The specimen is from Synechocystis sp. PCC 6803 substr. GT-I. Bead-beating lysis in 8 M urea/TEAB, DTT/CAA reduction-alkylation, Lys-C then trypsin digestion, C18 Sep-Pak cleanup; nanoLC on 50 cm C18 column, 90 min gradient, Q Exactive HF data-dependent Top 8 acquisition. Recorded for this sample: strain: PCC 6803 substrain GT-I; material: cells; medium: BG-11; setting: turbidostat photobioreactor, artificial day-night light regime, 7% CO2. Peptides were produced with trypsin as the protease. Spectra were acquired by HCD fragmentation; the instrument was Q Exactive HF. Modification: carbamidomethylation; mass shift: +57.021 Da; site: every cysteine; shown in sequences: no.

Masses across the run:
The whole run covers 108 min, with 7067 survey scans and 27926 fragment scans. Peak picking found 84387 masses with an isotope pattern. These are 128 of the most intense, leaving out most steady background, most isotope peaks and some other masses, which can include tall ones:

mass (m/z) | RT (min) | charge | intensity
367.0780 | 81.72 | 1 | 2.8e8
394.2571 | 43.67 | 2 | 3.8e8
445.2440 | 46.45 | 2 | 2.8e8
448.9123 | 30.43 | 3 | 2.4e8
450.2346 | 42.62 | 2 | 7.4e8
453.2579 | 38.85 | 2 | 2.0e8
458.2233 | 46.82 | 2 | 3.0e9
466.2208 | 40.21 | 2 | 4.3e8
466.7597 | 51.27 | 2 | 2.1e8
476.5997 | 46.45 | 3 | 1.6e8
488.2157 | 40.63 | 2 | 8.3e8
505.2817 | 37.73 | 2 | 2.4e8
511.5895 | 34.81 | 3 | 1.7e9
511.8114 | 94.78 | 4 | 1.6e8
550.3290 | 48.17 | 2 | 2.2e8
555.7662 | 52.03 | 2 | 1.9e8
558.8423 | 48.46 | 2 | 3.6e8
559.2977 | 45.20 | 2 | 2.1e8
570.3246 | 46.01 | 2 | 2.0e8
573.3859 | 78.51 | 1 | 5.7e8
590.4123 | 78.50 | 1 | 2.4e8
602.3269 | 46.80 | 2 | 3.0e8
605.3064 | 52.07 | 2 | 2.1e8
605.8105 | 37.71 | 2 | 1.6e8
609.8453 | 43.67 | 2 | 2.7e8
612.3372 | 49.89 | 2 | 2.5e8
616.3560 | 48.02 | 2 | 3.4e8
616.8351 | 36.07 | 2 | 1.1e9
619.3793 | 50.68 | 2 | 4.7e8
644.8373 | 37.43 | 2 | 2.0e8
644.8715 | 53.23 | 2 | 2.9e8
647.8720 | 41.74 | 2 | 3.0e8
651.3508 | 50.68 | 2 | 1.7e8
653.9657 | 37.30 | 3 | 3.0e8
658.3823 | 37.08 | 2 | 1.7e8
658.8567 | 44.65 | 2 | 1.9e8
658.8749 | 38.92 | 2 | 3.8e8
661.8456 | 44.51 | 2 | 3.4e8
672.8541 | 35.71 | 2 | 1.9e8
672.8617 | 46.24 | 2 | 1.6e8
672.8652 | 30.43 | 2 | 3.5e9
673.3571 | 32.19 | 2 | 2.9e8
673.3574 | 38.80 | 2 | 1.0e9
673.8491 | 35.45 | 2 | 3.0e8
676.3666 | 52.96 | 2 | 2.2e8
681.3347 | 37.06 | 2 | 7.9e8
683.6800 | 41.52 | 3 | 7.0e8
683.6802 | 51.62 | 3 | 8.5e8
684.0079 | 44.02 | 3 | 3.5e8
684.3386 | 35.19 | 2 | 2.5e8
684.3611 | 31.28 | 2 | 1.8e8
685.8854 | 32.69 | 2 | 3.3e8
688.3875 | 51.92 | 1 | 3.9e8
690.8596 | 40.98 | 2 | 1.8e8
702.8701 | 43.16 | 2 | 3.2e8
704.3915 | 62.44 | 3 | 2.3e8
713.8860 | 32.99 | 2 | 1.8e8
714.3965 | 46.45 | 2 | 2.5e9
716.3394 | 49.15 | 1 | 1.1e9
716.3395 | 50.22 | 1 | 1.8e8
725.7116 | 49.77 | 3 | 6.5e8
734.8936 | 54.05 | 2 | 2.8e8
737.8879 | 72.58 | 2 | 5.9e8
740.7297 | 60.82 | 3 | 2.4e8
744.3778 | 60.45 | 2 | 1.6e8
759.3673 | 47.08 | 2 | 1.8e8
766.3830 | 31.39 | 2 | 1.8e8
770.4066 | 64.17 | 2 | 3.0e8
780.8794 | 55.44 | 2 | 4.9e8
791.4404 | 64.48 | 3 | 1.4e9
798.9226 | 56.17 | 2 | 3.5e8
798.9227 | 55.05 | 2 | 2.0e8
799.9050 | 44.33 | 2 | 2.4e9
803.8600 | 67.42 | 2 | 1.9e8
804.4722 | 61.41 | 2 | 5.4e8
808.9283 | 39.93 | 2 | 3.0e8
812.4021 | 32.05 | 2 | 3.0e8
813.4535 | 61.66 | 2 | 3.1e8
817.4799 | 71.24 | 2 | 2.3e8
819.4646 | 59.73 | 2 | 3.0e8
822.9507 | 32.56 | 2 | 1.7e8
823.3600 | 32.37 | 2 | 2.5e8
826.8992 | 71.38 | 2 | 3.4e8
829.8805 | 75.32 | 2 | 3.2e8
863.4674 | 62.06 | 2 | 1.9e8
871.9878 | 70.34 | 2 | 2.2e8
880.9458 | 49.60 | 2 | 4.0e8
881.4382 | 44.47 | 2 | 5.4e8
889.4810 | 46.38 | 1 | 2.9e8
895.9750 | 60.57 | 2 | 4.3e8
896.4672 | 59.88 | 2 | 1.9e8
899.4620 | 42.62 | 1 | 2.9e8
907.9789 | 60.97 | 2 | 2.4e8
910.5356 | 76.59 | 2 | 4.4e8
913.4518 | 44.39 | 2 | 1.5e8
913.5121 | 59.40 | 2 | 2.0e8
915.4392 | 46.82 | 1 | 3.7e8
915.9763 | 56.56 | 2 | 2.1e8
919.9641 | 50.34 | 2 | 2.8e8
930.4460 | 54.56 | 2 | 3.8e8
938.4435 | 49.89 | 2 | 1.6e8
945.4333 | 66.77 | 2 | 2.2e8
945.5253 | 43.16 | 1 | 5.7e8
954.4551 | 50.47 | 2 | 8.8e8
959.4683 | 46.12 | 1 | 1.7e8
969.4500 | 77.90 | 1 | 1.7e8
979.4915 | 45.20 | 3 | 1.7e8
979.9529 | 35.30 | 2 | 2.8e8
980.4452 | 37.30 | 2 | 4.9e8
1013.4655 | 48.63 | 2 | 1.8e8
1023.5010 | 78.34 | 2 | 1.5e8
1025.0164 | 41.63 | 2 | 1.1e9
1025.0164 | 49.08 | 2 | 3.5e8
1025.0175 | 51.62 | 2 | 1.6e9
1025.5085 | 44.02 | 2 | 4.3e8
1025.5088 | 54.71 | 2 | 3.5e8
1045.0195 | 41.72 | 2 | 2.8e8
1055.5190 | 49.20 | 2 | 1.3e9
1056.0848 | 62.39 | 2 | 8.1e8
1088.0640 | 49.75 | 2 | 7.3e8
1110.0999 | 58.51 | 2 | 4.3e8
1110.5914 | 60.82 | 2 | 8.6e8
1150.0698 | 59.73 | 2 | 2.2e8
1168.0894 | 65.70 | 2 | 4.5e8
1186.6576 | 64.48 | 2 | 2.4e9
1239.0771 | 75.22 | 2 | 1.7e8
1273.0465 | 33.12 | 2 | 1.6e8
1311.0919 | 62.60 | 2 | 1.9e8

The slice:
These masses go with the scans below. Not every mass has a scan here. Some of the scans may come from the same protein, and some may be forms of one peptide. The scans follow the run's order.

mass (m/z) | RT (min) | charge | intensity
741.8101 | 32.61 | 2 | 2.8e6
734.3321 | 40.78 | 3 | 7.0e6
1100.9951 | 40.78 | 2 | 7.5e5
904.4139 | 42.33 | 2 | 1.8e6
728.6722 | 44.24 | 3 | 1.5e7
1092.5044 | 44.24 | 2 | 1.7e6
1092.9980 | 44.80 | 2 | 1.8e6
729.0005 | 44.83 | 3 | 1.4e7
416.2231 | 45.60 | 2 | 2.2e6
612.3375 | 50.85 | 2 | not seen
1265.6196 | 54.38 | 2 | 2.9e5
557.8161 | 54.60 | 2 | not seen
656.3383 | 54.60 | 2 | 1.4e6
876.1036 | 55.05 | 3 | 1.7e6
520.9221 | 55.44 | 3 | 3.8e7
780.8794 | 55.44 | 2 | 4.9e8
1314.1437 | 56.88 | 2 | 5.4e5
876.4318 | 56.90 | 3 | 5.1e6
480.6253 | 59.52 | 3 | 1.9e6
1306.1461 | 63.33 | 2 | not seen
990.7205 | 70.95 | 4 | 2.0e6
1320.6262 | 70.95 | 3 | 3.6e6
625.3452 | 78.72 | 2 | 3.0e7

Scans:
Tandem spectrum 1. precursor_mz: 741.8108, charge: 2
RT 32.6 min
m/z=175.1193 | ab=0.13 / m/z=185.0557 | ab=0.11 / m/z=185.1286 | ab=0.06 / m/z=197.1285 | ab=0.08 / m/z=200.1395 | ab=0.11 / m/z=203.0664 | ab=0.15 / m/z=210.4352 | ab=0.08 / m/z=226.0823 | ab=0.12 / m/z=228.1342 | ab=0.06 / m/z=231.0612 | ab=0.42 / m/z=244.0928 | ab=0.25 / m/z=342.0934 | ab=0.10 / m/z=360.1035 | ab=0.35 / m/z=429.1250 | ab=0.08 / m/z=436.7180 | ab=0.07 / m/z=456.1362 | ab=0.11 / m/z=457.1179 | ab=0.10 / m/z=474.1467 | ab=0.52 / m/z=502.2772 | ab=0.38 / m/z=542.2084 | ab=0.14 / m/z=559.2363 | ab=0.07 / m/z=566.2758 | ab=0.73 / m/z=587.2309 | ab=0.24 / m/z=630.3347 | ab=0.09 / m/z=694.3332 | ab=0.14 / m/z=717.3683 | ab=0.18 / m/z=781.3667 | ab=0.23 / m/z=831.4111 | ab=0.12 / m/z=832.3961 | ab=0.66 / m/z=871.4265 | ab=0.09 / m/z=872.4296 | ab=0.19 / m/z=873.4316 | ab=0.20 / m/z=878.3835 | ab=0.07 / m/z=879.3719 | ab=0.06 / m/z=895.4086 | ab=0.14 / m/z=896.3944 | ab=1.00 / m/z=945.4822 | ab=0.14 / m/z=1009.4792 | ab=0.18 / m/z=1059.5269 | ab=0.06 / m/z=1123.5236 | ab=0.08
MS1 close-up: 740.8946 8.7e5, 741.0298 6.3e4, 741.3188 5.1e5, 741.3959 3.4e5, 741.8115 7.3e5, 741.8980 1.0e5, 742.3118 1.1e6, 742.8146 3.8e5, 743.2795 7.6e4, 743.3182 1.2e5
Best hit: DDENIN(deam)SQPFM(ox)R (confidence 98%)
Assignments: 175.12 [y1], 566.28 [y4], 694.33 [y5], 781.37 [y6], 896.39 [y7], 1009.48 [y8], 1123.52 [y9], 231.06 [b2], 360.10 [b3], 474.15 [b4], 587.23 [b5], 502.28 [y4-CH4SO], 630.33 [y5-CH4SO], 717.37 [y6-CH4SO], 832.40 [y7-CH4SO], 878.38 [y7-H2O], 879.37 [y7-NH3], 945.48 [y8-CH4SO], 1059.53 [y9-CH4SO], 342.09 [b3-H2O], 456.14 [b4-H2O], 457.12 [b4-NH3], 203.07 [a2], 559.24 [a5], 200.14 [internal-NI-CO], 226.08 [internal-EN-H2O], 228.13 [internal-NI], 244.09 [internal-EN]

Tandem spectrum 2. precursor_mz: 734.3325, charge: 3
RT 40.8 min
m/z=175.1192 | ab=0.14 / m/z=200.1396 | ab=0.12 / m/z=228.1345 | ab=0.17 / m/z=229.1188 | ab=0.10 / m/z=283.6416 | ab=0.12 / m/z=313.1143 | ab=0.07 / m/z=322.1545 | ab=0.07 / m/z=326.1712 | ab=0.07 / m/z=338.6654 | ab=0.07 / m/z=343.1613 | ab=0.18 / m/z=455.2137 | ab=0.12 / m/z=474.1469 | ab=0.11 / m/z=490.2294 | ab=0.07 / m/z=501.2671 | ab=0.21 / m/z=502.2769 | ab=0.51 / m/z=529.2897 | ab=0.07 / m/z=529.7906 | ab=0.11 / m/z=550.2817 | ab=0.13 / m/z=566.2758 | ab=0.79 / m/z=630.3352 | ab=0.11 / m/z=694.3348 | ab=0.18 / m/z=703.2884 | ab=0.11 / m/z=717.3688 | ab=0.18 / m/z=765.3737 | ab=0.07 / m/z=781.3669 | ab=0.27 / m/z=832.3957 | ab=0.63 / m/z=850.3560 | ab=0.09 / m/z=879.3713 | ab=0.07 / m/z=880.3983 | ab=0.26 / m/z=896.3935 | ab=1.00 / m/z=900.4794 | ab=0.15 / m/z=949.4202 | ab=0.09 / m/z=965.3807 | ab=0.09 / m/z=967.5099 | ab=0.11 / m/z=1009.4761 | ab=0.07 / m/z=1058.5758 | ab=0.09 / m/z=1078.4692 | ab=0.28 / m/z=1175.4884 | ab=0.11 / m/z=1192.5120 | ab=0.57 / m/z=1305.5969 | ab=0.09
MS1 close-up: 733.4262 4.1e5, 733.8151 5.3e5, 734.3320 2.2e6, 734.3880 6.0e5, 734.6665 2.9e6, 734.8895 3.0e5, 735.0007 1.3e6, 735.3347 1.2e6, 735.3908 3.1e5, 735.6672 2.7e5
Relative to scan 1, this peptide measures about 718.37 Da heavier. Shared peaks include scan 1's y1, y4, y5, y6, y7 and y8. Shifted by that mass: scan 1's b2 to 949.42 (b9 here), b3 to 1078.47 (b10 here), b4 to 1192.51 (b11 here), b5 to 1305.60 (b12 here).
Best hit: GGLDFTKDDENIN(deam)SQPFM(ox)R (confidence 99%)
Assignments: 175.12 [y1], 322.15 [y2], 566.28 [y4], 283.64 [y4^2], 694.33 [y5], 781.37 [y6], 896.39 [y7], 1009.48 [y8], 228.13 [b3], 343.16 [b4], 490.23 [b5], 949.42 [b9], 1078.47 [b10], 1192.51 [b11], 1305.60 [b12], 502.28 [y4-CH4SO], 630.34 [y5-CH4SO], 717.37 [y6-CH4SO], 832.40 [y7-CH4SO], 879.37 [y7-NH3], 1175.49 [b11-NH3], 200.14 [a3], 229.12 [internal-LD], 474.15 [internal-DDEN]

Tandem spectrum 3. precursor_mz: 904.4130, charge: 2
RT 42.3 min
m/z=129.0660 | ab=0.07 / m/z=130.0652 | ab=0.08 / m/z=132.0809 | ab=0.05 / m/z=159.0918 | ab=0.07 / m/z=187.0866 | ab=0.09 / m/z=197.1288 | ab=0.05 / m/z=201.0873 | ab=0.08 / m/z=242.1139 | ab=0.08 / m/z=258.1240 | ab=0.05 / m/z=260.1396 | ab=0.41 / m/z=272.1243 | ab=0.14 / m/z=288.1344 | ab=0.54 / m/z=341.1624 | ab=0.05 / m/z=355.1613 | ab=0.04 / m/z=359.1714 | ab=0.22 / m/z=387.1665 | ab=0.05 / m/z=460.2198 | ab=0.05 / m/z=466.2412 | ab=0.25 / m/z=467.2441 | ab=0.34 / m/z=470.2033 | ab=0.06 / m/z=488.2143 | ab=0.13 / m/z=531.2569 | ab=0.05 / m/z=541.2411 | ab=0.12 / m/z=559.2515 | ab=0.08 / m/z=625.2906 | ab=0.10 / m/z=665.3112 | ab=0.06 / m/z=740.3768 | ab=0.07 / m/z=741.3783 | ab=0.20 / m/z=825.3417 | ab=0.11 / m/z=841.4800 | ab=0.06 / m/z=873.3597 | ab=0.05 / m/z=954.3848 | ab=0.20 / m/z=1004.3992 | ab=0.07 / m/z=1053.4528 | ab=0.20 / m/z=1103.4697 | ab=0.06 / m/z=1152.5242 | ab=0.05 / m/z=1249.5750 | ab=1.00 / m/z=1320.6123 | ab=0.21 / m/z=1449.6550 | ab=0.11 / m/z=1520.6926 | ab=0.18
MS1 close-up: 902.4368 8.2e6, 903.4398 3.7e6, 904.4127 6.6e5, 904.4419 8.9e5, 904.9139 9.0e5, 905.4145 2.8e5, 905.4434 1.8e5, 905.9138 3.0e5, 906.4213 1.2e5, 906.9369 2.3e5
Best hit: TWAEAPVVECCQMVK (confidence 99%)
Assignments: 665.31 [y5], 825.34 [y6], 954.38 [y7], 1053.45 [y8], 1152.52 [y9], 1249.58 [y10], 625.29 [y10^2], 1320.61 [y11], 1449.66 [y12], 1520.69 [y13], 288.13 [b2], 359.17 [b3], 488.21 [b4], 559.25 [b5], 341.16 [b3-H2O], 470.20 [b4-H2O], 541.24 [b5-H2O], 260.14 [a2], 460.22 [a4], 531.26 [a5], 197.13 [internal-PV], 201.09 [internal-AE], 258.12 [internal-WA], 272.12 [internal-AEA], 387.17 [internal-WAE], 159.09 [immonium W]

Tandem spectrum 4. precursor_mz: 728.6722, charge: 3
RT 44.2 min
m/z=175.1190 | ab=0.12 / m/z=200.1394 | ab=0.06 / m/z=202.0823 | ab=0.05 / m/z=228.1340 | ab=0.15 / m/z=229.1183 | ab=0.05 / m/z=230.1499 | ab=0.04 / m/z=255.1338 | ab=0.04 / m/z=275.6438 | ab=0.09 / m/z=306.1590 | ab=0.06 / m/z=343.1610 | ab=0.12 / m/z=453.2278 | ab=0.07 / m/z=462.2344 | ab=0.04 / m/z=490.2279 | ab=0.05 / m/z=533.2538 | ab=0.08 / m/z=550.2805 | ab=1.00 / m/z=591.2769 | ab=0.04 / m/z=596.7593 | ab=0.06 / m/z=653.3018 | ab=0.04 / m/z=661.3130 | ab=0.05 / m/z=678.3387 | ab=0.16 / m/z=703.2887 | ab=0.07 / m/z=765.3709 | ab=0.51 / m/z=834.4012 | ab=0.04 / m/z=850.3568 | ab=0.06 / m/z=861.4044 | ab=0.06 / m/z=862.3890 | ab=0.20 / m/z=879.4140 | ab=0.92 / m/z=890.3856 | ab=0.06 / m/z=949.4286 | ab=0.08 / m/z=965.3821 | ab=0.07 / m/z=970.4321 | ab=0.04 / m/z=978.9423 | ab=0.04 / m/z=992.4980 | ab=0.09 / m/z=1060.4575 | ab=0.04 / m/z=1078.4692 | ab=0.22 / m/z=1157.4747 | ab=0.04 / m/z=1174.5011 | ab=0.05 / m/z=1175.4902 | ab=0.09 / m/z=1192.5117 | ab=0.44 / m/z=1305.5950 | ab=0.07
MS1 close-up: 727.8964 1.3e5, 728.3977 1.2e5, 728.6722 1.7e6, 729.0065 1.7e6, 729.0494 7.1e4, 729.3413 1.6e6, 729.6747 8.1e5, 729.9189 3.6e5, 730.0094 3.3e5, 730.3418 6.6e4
Against scan 2, this peptide measures about 16.98 Da lighter. Shared peaks include scan 2's b3, b4, b5, b9, b10, b11, b12 and y1. Moved by the same mass: that scan's y7 to 879.41, y8 to 992.50.
Best hit: GGLDFTKDDENINSQPFMR (confidence 99%)
Assignments: 175.12 [y1], 306.16 [y2], 453.23 [y3], 550.28 [y4], 275.64 [y4^2], 678.34 [y5], 765.37 [y6], 879.41 [y7], 992.50 [y8], 978.94 [y16^2], 228.13 [b3], 343.16 [b4], 490.23 [b5], 591.28 [b6], 834.40 [b8], 949.43 [b9], 1078.47 [b10], 1192.51 [b11], 596.76 [b11^2], 1305.60 [b12], 653.30 [b12^2], 533.25 [y4-NH3], 661.31 [y5-NH3], 861.40 [y7-H2O], 862.39 [y7-NH3], 970.43 [y16-NH3^2], 1060.46 [b10-H2O], 1174.50 [b11-H2O], 1175.49 [b11-NH3], 200.14 [a3], 462.23 [a5], 202.08 [internal-NS], 229.12 [internal-LD], 230.15 [internal-TK]

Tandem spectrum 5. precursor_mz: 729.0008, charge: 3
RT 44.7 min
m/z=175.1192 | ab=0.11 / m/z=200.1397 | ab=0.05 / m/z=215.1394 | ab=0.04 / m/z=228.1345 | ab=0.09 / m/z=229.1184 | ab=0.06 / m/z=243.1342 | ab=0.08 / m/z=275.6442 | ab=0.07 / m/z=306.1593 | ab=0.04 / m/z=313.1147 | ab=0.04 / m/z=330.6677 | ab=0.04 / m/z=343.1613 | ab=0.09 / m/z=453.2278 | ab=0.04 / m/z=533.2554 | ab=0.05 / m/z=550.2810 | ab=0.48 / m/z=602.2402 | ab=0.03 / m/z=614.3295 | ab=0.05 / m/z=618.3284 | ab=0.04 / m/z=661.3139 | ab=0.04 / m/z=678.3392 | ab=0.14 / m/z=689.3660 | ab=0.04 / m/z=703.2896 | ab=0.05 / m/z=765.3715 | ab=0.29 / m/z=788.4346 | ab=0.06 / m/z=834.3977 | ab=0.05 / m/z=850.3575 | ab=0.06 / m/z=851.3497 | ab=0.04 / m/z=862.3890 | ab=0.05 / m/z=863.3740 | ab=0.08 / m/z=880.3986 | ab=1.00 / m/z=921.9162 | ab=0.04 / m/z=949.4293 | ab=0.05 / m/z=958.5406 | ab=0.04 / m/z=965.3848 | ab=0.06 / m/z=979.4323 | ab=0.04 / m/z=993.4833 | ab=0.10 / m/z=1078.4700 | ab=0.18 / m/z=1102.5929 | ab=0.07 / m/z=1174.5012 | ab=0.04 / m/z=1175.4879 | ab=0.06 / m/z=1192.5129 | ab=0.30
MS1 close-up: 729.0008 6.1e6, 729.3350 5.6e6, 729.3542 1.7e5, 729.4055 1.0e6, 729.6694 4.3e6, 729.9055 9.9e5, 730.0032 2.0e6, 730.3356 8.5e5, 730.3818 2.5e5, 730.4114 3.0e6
Compared with scan 4, this peptide measures about 0.99 Da heavier. The peaks in common include that scan's b11, y1, y2, y3, y4, y4^2, y5 and y6. Shifted by that mass, divided by the ion's charge: scan 4's y7 to 880.40, y8 to 993.48, y16^2 to 979.43.
Best hit: GGLDFTKDDENIN(deam)SQPFMR (confidence 99%)
Assignments: 175.12 [y1], 306.16 [y2], 453.23 [y3], 550.28 [y4], 275.64 [y4^2], 678.34 [y5], 765.37 [y6], 880.40 [y7], 993.48 [y8], 921.92 [y15^2], 979.43 [y16^2], 228.13 [b3], 343.16 [b4], 834.40 [b8], 949.43 [b9], 1078.47 [b10], 1192.51 [b11], 533.26 [y4-NH3], 661.31 [y5-NH3], 862.39 [y7-H2O], 863.37 [y7-NH3], 1174.50 [b11-H2O], 1175.49 [b11-NH3], 200.14 [a3], 229.12 [internal-LD]

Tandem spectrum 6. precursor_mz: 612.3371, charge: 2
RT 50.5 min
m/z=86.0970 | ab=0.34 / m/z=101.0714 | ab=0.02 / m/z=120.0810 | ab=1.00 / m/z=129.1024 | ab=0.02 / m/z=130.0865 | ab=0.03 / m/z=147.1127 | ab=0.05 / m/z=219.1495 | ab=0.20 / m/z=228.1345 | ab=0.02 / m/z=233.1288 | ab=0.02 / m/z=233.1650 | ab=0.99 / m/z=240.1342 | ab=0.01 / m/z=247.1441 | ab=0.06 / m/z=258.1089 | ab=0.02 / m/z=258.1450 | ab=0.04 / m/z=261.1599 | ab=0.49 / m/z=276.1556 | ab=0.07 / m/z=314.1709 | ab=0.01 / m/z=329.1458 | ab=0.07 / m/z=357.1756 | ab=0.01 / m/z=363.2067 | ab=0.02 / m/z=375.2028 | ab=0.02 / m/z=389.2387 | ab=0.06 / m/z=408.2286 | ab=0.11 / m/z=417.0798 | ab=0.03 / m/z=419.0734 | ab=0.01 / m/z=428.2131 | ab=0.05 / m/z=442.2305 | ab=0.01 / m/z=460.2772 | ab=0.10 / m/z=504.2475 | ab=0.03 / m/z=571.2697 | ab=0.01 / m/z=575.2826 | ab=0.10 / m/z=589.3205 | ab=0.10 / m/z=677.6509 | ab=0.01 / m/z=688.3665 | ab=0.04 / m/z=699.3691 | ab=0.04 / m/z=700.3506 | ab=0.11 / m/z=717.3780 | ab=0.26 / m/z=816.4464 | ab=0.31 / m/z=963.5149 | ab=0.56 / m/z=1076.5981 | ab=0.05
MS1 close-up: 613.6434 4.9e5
Best hit: FLFVQEAIEK (confidence 99%)
Assignments: 147.11 [y1], 276.16 [y2], 389.24 [y3], 460.28 [y4], 589.32 [y5], 717.38 [y6], 816.45 [y7], 963.51 [y8], 1076.60 [y9], 261.16 [b2], 408.23 [b3], 129.10 [y1-H2O], 130.09 [y1-NH3], 258.15 [y2-H2O], 699.37 [y6-H2O], 700.35 [y6-NH3], 233.17 [a2], 219.15 [internal-FV-CO], 228.13 [internal-VQ], 247.14 [internal-FV], 258.11 [internal-QE], 314.17 [internal-EAI], 329.15 [internal-QEA], 357.18 [internal-VQE], 375.20 [internal-FVQ], 428.21 [internal-VQEA], 442.23 [internal-QEAI], 504.25 [internal-FVQE], 86.10 [immonium L/I], 101.07 [immonium Q], 120.08 [immonium F]

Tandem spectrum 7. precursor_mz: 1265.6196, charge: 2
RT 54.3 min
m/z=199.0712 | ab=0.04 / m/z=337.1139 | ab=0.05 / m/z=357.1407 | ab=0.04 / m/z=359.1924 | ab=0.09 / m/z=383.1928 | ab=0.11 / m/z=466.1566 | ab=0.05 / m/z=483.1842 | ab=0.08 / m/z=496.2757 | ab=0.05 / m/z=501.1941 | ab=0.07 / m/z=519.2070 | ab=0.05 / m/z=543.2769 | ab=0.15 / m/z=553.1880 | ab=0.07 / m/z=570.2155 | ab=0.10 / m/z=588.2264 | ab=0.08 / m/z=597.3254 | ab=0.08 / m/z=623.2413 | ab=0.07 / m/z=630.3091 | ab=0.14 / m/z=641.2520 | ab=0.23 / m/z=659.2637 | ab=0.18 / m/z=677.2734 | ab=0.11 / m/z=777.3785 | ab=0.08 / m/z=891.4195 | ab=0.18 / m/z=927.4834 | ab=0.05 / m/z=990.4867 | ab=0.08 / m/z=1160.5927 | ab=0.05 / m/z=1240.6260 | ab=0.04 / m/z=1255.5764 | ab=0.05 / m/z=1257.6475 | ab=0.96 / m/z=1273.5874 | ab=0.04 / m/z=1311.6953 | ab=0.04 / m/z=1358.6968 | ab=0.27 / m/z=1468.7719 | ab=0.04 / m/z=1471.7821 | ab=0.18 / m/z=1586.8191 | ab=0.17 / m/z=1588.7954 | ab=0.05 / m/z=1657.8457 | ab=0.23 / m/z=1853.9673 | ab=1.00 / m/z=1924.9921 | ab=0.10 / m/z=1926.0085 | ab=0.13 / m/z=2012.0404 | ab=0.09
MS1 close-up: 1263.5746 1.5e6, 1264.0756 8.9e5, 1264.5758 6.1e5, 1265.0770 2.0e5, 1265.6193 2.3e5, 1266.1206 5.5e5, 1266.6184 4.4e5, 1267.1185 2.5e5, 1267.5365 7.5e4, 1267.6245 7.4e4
Best hit: GSSESASAPVADLTPGLVNFSPSPDK (confidence 99%)
Assignments: 359.19 [y3], 543.28 [y5], 630.31 [y6], 777.38 [y7], 891.42 [y8], 990.49 [y9], 1160.59 [y11], 1257.65 [y12], 1358.70 [y13], 1471.78 [y14], 1586.82 [y15], 1657.85 [y16], 1853.97 [y18], 927.48 [y18^2], 1924.99 [y19], 2012.04 [y20], 519.21 [b6], 677.27 [b8], 1273.59 [b14], 1240.63 [y12-NH3], 501.19 [b6-H2O], 588.23 [b7-H2O], 659.26 [b8-H2O], 1255.58 [b14-H2O], 383.19 [internal-PVAD], 496.28 [internal-PVADL], 597.33 [internal-PVADLT], 1926.01 [y19 isotope]

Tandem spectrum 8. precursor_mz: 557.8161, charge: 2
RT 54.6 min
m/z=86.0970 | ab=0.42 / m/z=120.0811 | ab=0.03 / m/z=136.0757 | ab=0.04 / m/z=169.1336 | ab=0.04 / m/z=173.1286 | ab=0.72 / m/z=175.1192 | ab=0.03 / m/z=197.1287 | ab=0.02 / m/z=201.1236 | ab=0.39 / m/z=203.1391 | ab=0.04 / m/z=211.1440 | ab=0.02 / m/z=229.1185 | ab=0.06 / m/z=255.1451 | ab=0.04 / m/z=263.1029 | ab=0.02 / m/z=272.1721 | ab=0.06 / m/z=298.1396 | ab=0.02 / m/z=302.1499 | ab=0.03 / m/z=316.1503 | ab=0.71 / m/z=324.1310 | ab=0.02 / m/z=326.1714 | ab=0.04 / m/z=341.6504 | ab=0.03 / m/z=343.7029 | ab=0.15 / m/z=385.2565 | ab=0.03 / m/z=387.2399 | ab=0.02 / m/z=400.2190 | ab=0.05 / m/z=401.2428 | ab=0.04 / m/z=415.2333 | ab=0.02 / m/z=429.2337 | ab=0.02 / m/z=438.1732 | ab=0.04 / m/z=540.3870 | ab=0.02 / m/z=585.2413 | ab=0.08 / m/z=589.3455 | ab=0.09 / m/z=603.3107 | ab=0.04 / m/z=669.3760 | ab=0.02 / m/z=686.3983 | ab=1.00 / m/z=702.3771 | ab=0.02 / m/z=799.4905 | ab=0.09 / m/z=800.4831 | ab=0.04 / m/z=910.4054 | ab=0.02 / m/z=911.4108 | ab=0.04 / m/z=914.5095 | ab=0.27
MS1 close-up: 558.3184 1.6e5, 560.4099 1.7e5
Best hit: SIDLPGFLPR (confidence 99%)
Assignments: 175.12 [y1], 272.17 [y2], 385.26 [y3], 589.35 [y5], 686.40 [y6], 343.70 [y6^2], 914.51 [y8], 201.12 [b2], 316.15 [b3], 429.23 [b4], 255.15 [y2-NH3], 669.38 [y6-NH3], 298.14 [b3-H2O], 173.13 [a2], 401.24 [a4], 211.14 [internal-LP], 229.12 [internal-ID], 302.15 [internal-PGF], 326.17 [internal-DLP], 415.23 [internal-LPGF], 86.10 [immonium L/I], 120.08 [immonium F]

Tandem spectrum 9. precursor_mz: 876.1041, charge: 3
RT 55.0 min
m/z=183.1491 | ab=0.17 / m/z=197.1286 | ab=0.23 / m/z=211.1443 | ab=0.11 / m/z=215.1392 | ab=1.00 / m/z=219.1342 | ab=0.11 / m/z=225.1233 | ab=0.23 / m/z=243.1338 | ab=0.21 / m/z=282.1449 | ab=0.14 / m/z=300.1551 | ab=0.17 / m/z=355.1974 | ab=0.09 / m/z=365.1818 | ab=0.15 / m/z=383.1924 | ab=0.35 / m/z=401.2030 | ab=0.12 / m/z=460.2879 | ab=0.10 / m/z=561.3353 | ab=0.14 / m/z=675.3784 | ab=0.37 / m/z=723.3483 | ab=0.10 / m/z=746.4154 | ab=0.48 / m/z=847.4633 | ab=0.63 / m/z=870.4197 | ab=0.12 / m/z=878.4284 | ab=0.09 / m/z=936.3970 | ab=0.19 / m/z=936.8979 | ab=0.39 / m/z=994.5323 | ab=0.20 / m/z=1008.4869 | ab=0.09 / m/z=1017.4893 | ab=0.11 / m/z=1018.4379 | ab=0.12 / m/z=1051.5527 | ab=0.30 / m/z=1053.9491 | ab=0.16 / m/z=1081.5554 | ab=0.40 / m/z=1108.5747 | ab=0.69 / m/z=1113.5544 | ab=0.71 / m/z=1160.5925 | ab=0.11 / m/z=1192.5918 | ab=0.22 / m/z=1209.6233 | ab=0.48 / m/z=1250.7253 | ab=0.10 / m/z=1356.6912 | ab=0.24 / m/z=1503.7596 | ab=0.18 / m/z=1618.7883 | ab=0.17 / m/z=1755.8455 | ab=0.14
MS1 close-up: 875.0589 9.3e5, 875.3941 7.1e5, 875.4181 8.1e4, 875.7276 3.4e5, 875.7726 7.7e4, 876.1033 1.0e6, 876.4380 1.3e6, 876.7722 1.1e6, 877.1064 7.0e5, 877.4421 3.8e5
Best hit: EIGTPIIM(ox)HDFFTGGFTANTTLAR (confidence 99%)
Assignments: 460.29 [y4], 561.34 [y5], 675.38 [y6], 746.42 [y7], 847.46 [y8], 994.53 [y9], 1051.55 [y10], 1108.57 [y11], 1209.62 [y12], 1356.69 [y13], 1503.76 [y14], 1618.79 [y15], 1755.85 [y16], 878.43 [y16^2], 1008.49 [y18^2], 1113.55 [y20^2], 1192.59 [y22^2], 243.13 [b2], 300.16 [b3], 401.20 [b4], 1081.56 [y20-CH4SO^2], 1160.59 [y22-CH4SO^2], 225.12 [b2-H2O], 282.14 [b3-H2O], 383.19 [b4-H2O], 215.14 [a2], 183.15 [internal-PI-CO], 211.14 [internal-PI], 723.35 [internal-PIIM(ox)HD]

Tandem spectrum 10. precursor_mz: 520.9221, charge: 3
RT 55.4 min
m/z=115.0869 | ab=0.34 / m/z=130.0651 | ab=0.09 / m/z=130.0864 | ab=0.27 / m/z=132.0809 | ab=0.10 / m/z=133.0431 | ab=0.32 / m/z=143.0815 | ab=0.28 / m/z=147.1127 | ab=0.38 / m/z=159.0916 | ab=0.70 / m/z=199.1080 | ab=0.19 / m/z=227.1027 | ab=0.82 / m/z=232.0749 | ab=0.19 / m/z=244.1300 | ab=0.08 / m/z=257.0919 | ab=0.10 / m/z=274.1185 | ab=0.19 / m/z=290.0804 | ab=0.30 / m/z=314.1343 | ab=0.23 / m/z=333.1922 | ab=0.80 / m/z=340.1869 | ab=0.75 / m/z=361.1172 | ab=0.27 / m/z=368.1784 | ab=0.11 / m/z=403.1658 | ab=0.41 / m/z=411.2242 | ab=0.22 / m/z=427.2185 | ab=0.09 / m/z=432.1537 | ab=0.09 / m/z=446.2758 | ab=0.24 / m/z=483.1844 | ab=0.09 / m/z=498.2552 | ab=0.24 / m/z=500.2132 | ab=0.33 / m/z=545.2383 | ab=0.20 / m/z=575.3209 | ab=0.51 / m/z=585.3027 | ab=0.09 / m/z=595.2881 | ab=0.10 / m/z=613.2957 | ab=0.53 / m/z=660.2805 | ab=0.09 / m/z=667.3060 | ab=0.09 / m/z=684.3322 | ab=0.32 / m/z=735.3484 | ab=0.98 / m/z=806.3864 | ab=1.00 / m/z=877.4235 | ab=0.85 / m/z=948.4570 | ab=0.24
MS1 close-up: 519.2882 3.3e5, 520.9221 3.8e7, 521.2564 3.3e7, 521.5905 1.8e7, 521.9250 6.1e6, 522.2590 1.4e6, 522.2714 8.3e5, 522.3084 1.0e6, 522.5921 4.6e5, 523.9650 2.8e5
Best hit: WSPELAAACELWK (confidence 99%)
Assignments: 147.11 [y1], 333.19 [y2], 446.28 [y3], 575.32 [y4], 735.35 [y5], 368.18 [y5^2], 806.39 [y6], 877.42 [y7], 948.46 [y8], 274.12 [b2], 500.21 [b4], 613.30 [b5], 684.33 [b6], 130.09 [y1-NH3], 595.29 [b5-H2O], 585.30 [a5], 115.09 [internal-AA-CO], 143.08 [internal-AA], 199.11 [internal-PE-CO], 227.10 [internal-PE], 232.07 [internal-AC], 290.08 [internal-CE], 314.13 [internal-SPE], 340.19 [internal-PEL], 361.12 [internal-ACE], 403.17 [internal-CEL], 411.22 [internal-PELA], 427.22 [internal-SPEL], 432.15 [internal-AACE], 133.04 [immonium C(cam)], 159.09 [immonium W]

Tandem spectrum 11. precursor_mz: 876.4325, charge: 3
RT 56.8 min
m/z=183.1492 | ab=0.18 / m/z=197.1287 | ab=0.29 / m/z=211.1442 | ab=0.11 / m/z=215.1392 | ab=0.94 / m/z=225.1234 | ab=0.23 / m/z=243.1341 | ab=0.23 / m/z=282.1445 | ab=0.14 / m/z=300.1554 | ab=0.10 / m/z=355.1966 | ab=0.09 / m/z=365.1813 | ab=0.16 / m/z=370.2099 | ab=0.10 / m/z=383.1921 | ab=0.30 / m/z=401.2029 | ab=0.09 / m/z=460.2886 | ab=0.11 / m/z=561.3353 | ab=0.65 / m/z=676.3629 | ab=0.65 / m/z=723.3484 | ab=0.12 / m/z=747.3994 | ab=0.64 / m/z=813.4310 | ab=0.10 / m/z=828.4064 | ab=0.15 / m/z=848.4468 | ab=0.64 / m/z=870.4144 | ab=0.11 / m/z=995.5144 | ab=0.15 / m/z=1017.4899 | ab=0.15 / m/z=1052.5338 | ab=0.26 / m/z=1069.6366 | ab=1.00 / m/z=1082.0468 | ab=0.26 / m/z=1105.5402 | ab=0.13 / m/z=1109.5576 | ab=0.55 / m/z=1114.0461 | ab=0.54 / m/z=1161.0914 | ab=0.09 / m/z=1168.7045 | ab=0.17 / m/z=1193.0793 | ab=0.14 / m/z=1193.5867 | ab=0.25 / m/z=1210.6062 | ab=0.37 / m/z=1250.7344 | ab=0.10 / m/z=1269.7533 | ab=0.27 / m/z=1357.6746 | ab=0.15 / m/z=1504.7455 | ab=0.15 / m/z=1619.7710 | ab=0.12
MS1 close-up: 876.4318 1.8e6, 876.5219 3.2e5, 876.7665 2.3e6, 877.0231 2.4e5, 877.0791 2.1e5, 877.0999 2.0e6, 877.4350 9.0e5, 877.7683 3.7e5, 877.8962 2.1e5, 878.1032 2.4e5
Against scan 9, the neutral mass is about 0.99 Da heavier. Shared peaks include scan 9's b2, b3, b4, y4 and y5. Moved by the same mass: that scan's y6 to 676.36, y7 to 747.40, y8 to 848.45, y9 to 995.51, y10 to 1052.53.
Best hit: EIGTPIIM(ox)HDFFTGGFTAN(deam)TTLAR (confidence 95%)
Assignments: 460.29 [y4], 561.34 [y5], 676.36 [y6], 747.40 [y7], 848.45 [y8], 995.51 [y9], 1052.53 [y10], 1109.56 [y11], 1210.61 [y12], 1357.67 [y13], 1504.75 [y14], 1619.77 [y15], 1114.05 [y20^2], 1193.08 [y22^2], 243.13 [b2], 300.16 [b3], 401.20 [b4], 1193.59 [y12-NH3], 1082.05 [y20-CH4SO^2], 225.12 [b2-H2O], 282.14 [b3-H2O], 383.19 [b4-H2O], 1105.54 [b10-H2O], 215.14 [a2], 183.15 [internal-PI-CO], 211.14 [internal-PI], 723.35 [internal-PIIM(ox)HD]

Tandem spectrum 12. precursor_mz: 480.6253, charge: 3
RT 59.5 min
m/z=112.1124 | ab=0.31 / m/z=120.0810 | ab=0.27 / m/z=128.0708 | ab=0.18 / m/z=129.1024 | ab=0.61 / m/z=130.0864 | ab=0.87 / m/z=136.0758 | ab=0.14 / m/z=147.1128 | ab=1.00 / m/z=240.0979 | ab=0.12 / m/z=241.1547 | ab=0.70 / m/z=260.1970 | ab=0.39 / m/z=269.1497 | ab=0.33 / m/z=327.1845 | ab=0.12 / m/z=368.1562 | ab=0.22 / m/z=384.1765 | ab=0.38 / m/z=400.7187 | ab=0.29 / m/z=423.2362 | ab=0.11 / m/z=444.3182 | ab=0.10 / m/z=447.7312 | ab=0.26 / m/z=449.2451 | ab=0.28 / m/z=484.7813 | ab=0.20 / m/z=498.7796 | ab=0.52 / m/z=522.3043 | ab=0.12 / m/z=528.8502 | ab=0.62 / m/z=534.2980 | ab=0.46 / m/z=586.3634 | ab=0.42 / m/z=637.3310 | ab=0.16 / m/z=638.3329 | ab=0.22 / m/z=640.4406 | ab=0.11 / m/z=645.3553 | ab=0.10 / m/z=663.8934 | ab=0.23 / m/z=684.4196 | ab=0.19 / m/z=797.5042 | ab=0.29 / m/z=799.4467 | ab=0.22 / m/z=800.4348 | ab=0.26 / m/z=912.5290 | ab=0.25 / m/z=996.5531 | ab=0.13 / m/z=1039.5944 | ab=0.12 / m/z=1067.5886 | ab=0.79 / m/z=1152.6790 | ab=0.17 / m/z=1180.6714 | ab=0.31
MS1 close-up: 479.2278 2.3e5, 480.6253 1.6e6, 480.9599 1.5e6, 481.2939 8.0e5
Best hit: (+26)-LEDIRFPVALIK (confidence 35%)
Assignments: 147.11 [y1], 260.20 [y2], 444.32 [y4], 640.44 [y6], 528.85 [y9^2], 586.36 [y10^2], 269.15 [b2], 384.18 [b3], 327.18 [b5^2], 800.43 [b6], 400.72 [b6^2], 449.25 [b7^2], 996.55 [b8], 498.78 [b8^2], 1067.59 [b9], 534.30 [b9^2], 1180.67 [b10], 129.10 [y1-H2O], 130.09 [y1-NH3], 112.11 [a1], 241.15 [a2], 1039.59 [a9], 1152.68 [a10], 120.08 [immonium F]

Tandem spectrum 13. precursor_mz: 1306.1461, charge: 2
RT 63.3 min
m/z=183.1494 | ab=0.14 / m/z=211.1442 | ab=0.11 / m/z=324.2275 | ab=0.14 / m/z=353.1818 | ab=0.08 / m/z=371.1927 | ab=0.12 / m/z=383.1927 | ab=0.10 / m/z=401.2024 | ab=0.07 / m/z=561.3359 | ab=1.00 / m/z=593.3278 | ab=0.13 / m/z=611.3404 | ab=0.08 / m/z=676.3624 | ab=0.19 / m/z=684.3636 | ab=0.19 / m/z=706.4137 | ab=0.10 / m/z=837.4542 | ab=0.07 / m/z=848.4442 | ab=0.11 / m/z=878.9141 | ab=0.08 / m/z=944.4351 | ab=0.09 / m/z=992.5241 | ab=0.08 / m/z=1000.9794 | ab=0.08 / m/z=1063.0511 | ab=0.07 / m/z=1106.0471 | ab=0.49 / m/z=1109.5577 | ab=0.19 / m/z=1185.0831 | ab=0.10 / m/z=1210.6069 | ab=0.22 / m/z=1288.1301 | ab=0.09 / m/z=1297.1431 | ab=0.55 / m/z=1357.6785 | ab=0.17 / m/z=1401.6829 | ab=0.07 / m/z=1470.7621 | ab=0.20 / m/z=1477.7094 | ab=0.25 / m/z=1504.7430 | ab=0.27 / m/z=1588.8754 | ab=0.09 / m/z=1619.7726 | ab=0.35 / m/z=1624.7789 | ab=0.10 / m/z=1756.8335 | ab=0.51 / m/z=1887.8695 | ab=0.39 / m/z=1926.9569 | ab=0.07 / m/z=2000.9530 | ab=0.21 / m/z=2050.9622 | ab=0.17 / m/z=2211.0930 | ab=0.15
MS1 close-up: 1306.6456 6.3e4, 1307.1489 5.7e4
Compared with scan 11, the neutral mass is about 16.00 Da lighter. Shared peaks include that scan's y5, y6, y8, y11, y12, y13, y14 and y15. Shifted by that mass, divided by the ion's charge: scan 11's y20^2 to 1106.05, y22^2 to 1185.08.
Best hit: EIGTPIIMHDFFTGGFTAN(deam)TTLAR (confidence 99%)
Assignments: 561.34 [y5], 676.36 [y6], 848.44 [y8], 1109.56 [y11], 1210.61 [y12], 1357.68 [y13], 1504.74 [y14], 1619.77 [y15], 1756.83 [y16], 878.91 [y16^2], 1887.87 [y17], 944.44 [y17^2], 2000.95 [y18], 1000.98 [y18^2], 2211.09 [y20], 1106.05 [y20^2], 1185.08 [y22^2], 401.20 [b4], 611.34 [b6], 992.52 [b9], 1401.68 [b12], 2050.96 [b19], 383.19 [b4-H2O], 593.33 [b6-H2O], 706.41 [b7-H2O], 837.45 [b8-H2O], 1297.14 [parent-H2O^2], 183.15 [internal-PI-CO], 211.14 [internal-PI], 324.23 [internal-PII]

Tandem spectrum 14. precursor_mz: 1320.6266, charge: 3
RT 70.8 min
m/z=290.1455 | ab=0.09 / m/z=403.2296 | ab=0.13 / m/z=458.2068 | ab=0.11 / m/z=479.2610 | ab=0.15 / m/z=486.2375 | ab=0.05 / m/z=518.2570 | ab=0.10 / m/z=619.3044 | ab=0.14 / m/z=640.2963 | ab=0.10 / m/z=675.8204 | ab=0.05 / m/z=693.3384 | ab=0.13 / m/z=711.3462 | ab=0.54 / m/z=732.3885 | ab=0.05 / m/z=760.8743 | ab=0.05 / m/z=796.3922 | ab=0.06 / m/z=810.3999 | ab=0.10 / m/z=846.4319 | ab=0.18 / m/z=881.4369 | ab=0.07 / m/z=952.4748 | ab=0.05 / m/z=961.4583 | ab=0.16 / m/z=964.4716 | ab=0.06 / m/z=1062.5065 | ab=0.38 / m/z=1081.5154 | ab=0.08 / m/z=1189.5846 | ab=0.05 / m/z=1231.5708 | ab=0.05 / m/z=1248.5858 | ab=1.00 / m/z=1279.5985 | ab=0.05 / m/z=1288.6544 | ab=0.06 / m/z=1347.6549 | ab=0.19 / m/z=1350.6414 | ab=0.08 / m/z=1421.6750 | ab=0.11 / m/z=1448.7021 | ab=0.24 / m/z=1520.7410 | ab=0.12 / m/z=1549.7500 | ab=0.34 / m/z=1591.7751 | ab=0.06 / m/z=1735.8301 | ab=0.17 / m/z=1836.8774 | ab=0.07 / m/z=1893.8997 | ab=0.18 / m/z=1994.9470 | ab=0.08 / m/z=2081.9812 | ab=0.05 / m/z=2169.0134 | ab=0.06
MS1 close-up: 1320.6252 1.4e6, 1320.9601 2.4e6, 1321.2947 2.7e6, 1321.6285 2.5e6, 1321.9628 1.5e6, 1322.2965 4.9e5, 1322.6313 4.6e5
Best hit: MTPQPGVPAEEAAAAVAAESSTGTWTTVWTDNLTDLDR (confidence 99%)
Assignments: 290.15 [y2], 403.23 [y3], 518.26 [y4], 619.30 [y5], 732.39 [y6], 846.43 [y7], 961.46 [y8], 1062.51 [y9], 1248.59 [y10], 1347.65 [y11], 1448.70 [y12], 1549.75 [y13], 1735.83 [y14], 1836.88 [y15], 1893.90 [y16], 1994.95 [y17], 2081.98 [y18], 2169.01 [y19], 458.21 [b4], 711.35 [b7], 1279.60 [b13], 1350.64 [b14], 1421.68 [b15], 1520.74 [b16], 1591.78 [b17], 693.34 [b7-H2O], 479.26 [internal-PQPGV]

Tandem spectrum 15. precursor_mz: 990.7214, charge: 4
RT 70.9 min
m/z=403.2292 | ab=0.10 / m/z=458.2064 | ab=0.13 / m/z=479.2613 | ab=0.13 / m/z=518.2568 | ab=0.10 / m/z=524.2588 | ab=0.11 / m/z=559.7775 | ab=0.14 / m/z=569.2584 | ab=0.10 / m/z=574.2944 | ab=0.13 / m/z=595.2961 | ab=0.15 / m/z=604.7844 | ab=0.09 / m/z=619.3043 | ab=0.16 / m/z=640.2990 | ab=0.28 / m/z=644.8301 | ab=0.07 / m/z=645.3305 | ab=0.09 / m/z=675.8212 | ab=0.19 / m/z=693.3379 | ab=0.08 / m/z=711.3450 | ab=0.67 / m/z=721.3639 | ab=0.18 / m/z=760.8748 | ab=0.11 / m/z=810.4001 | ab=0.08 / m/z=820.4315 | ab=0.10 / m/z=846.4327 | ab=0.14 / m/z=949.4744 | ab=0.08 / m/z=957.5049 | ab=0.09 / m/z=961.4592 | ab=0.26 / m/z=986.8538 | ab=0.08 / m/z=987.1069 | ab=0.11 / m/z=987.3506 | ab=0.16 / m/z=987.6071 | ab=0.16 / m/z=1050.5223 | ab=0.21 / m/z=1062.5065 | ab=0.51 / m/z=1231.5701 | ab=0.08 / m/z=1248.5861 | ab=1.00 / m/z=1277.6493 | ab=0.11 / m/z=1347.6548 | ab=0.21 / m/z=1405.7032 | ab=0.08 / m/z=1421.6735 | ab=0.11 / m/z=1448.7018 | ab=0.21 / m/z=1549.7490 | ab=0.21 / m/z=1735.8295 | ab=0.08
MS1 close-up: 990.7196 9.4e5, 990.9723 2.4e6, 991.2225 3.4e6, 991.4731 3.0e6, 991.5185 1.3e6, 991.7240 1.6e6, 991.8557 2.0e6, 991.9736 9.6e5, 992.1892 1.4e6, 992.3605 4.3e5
Same neutral mass as scan 14, in a different charge state and at about the same time. Shared peaks include that scan's y7, y8, y9, y10, y11, y12, y13 and y14.
Best hit: MTPQPGVPAEEAAAAVAAESSTGTWTTVWTDNLTDLDR (confidence 90%)
Assignments: 403.23 [y3], 518.26 [y4], 619.30 [y5], 846.43 [y7], 961.46 [y8], 1062.51 [y9], 1248.59 [y10], 1347.65 [y11], 1448.70 [y12], 1549.75 [y13], 1735.83 [y14], 458.21 [b4], 711.35 [b7], 1421.67 [b15], 1231.57 [y10-NH3], 693.34 [b7-H2O], 479.26 [internal-PQPGV], 569.26 [internal-PAEEAA]
Another precursor seems to contribute: IAEPYAQALIGLAQQQNLTEVFGDNLR [z=3] - 574.29 [y5], 721.36 [y6], 820.43 [y7], 949.47 [y8], 957.50 [b9], 1050.52 [y9], 1277.65 [y11], 1405.70 [y12]

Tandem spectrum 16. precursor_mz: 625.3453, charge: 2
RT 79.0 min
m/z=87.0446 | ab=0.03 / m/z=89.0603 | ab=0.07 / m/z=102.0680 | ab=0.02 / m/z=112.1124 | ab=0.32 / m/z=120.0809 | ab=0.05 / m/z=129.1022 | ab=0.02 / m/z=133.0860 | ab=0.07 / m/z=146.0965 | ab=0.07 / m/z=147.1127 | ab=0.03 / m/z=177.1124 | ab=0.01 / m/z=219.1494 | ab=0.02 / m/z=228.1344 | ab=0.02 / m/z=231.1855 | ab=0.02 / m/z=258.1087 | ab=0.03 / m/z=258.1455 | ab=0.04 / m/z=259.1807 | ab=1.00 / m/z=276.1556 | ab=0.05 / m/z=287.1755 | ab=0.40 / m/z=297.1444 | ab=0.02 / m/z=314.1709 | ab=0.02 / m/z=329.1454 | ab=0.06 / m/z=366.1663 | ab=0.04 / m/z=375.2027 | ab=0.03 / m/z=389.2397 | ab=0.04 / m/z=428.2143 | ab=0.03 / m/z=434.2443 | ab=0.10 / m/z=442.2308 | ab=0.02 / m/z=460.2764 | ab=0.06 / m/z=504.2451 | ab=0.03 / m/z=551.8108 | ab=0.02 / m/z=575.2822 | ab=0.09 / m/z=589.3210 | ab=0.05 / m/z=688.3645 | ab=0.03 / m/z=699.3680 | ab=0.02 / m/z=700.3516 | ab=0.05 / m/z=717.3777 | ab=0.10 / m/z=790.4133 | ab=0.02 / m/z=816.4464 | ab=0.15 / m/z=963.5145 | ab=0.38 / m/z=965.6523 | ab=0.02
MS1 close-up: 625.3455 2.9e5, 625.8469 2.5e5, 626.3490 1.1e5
Against scan 6, the neutral mass is about 26.02 Da heavier. Recurring here: scan 6's y1, y2, y3, y4, y5, y6, y7 and y8. Moved by the same mass: scan 6's b2 to 287.18, b3 to 434.24.
Best hit: (+26)-FLFVQEAIEK (confidence 55%)
Assignments: 147.11 [y1], 276.16 [y2], 389.24 [y3], 460.28 [y4], 589.32 [y5], 717.38 [y6], 816.45 [y7], 963.51 [y8], 287.18 [b2], 434.24 [b3], 790.41 [b6], 129.10 [y1-H2O], 258.15 [y2-H2O], 699.37 [y6-H2O], 700.35 [y6-NH3], 146.10 [a1], 259.18 [a2], 228.13 [internal-VQ], 258.11 [internal-QE], 314.17 [internal-EAI], 329.15 [internal-QEA], 375.20 [internal-FVQ], 428.21 [internal-VQEA], 442.23 [internal-QEAI], 504.25 [internal-FVQE], 120.08 [immonium F]

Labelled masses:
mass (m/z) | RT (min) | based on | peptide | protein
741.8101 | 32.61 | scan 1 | DDENIN(deam)SQPFM(ox)R | cbbL
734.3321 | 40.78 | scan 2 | GGLDFTKDDENIN(deam)SQPFM(ox)R | cbbL
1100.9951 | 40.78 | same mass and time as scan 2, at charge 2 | GGLDFTKDDENIN(deam)SQPFM(ox)R | cbbL
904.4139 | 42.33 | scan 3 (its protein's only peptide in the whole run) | TWAEAPVVECCQMVK | Sll0645 protein (P72952) (rests on one peptide)
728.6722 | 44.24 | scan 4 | GGLDFTKDDENINSQPFMR | cbbL
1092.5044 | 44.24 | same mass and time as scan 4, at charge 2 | GGLDFTKDDENINSQPFMR | cbbL
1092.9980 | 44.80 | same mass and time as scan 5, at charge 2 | GGLDFTKDDENIN(deam)SQPFMR | cbbL
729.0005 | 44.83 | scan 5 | GGLDFTKDDENIN(deam)SQPFMR | cbbL
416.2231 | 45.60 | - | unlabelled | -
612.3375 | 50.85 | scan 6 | FLFVQEAIEK | cbbL
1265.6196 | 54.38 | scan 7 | GSSESASAPVADLTPGLVNFSPSPDK | Slr0937 protein (P74302)
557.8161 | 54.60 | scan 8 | SIDLPGFLPR | Slr0937 protein (P74302)
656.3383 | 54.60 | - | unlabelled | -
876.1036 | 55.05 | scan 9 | EIGTPIIM(ox)HDFFTGGFTANTTLAR | cbbL
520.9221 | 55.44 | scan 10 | WSPELAAACELWK | cbbL
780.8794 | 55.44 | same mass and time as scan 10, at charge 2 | WSPELAAACELWK | cbbL
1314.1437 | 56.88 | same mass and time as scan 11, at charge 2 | EIGTPIIM(ox)HDFFTGGFTAN(deam)TTLAR | cbbL
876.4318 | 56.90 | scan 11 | EIGTPIIM(ox)HDFFTGGFTAN(deam)TTLAR | cbbL
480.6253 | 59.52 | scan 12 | (+26)-LEDIRFPVALIK (only a guess) | cbbL, if the peptide is right
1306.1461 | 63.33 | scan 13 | EIGTPIIMHDFFTGGFTAN(deam)TTLAR | cbbL
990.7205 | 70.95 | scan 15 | MTPQPGVPAEEAAAAVAAESSTGTWTTVWTDNLTDLDR | cbbL
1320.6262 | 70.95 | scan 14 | MTPQPGVPAEEAAAAVAAESSTGTWTTVWTDNLTDLDR | cbbL
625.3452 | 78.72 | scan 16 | (+26)-FLFVQEAIEK (uncertain) | cbbL, if the peptide is right

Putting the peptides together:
- Scans 1, 2, 4, 5, 6, 9, 10, 11, 13, 14 and 15: 6 peptides of Ribulose bisphosphate carboxylase large chain (cbbL, P54205). These scans cover residues 37-74, 190-208, 213-222, 254-277 and 446-458 of its 470 residues. Scans 12 and 16 may belong here too.
- Scans 7 and 8: 2 peptides of Slr0937 protein (slr0937, P74302). These scans cover residues 321-346 and 403-412 of its 417 residues.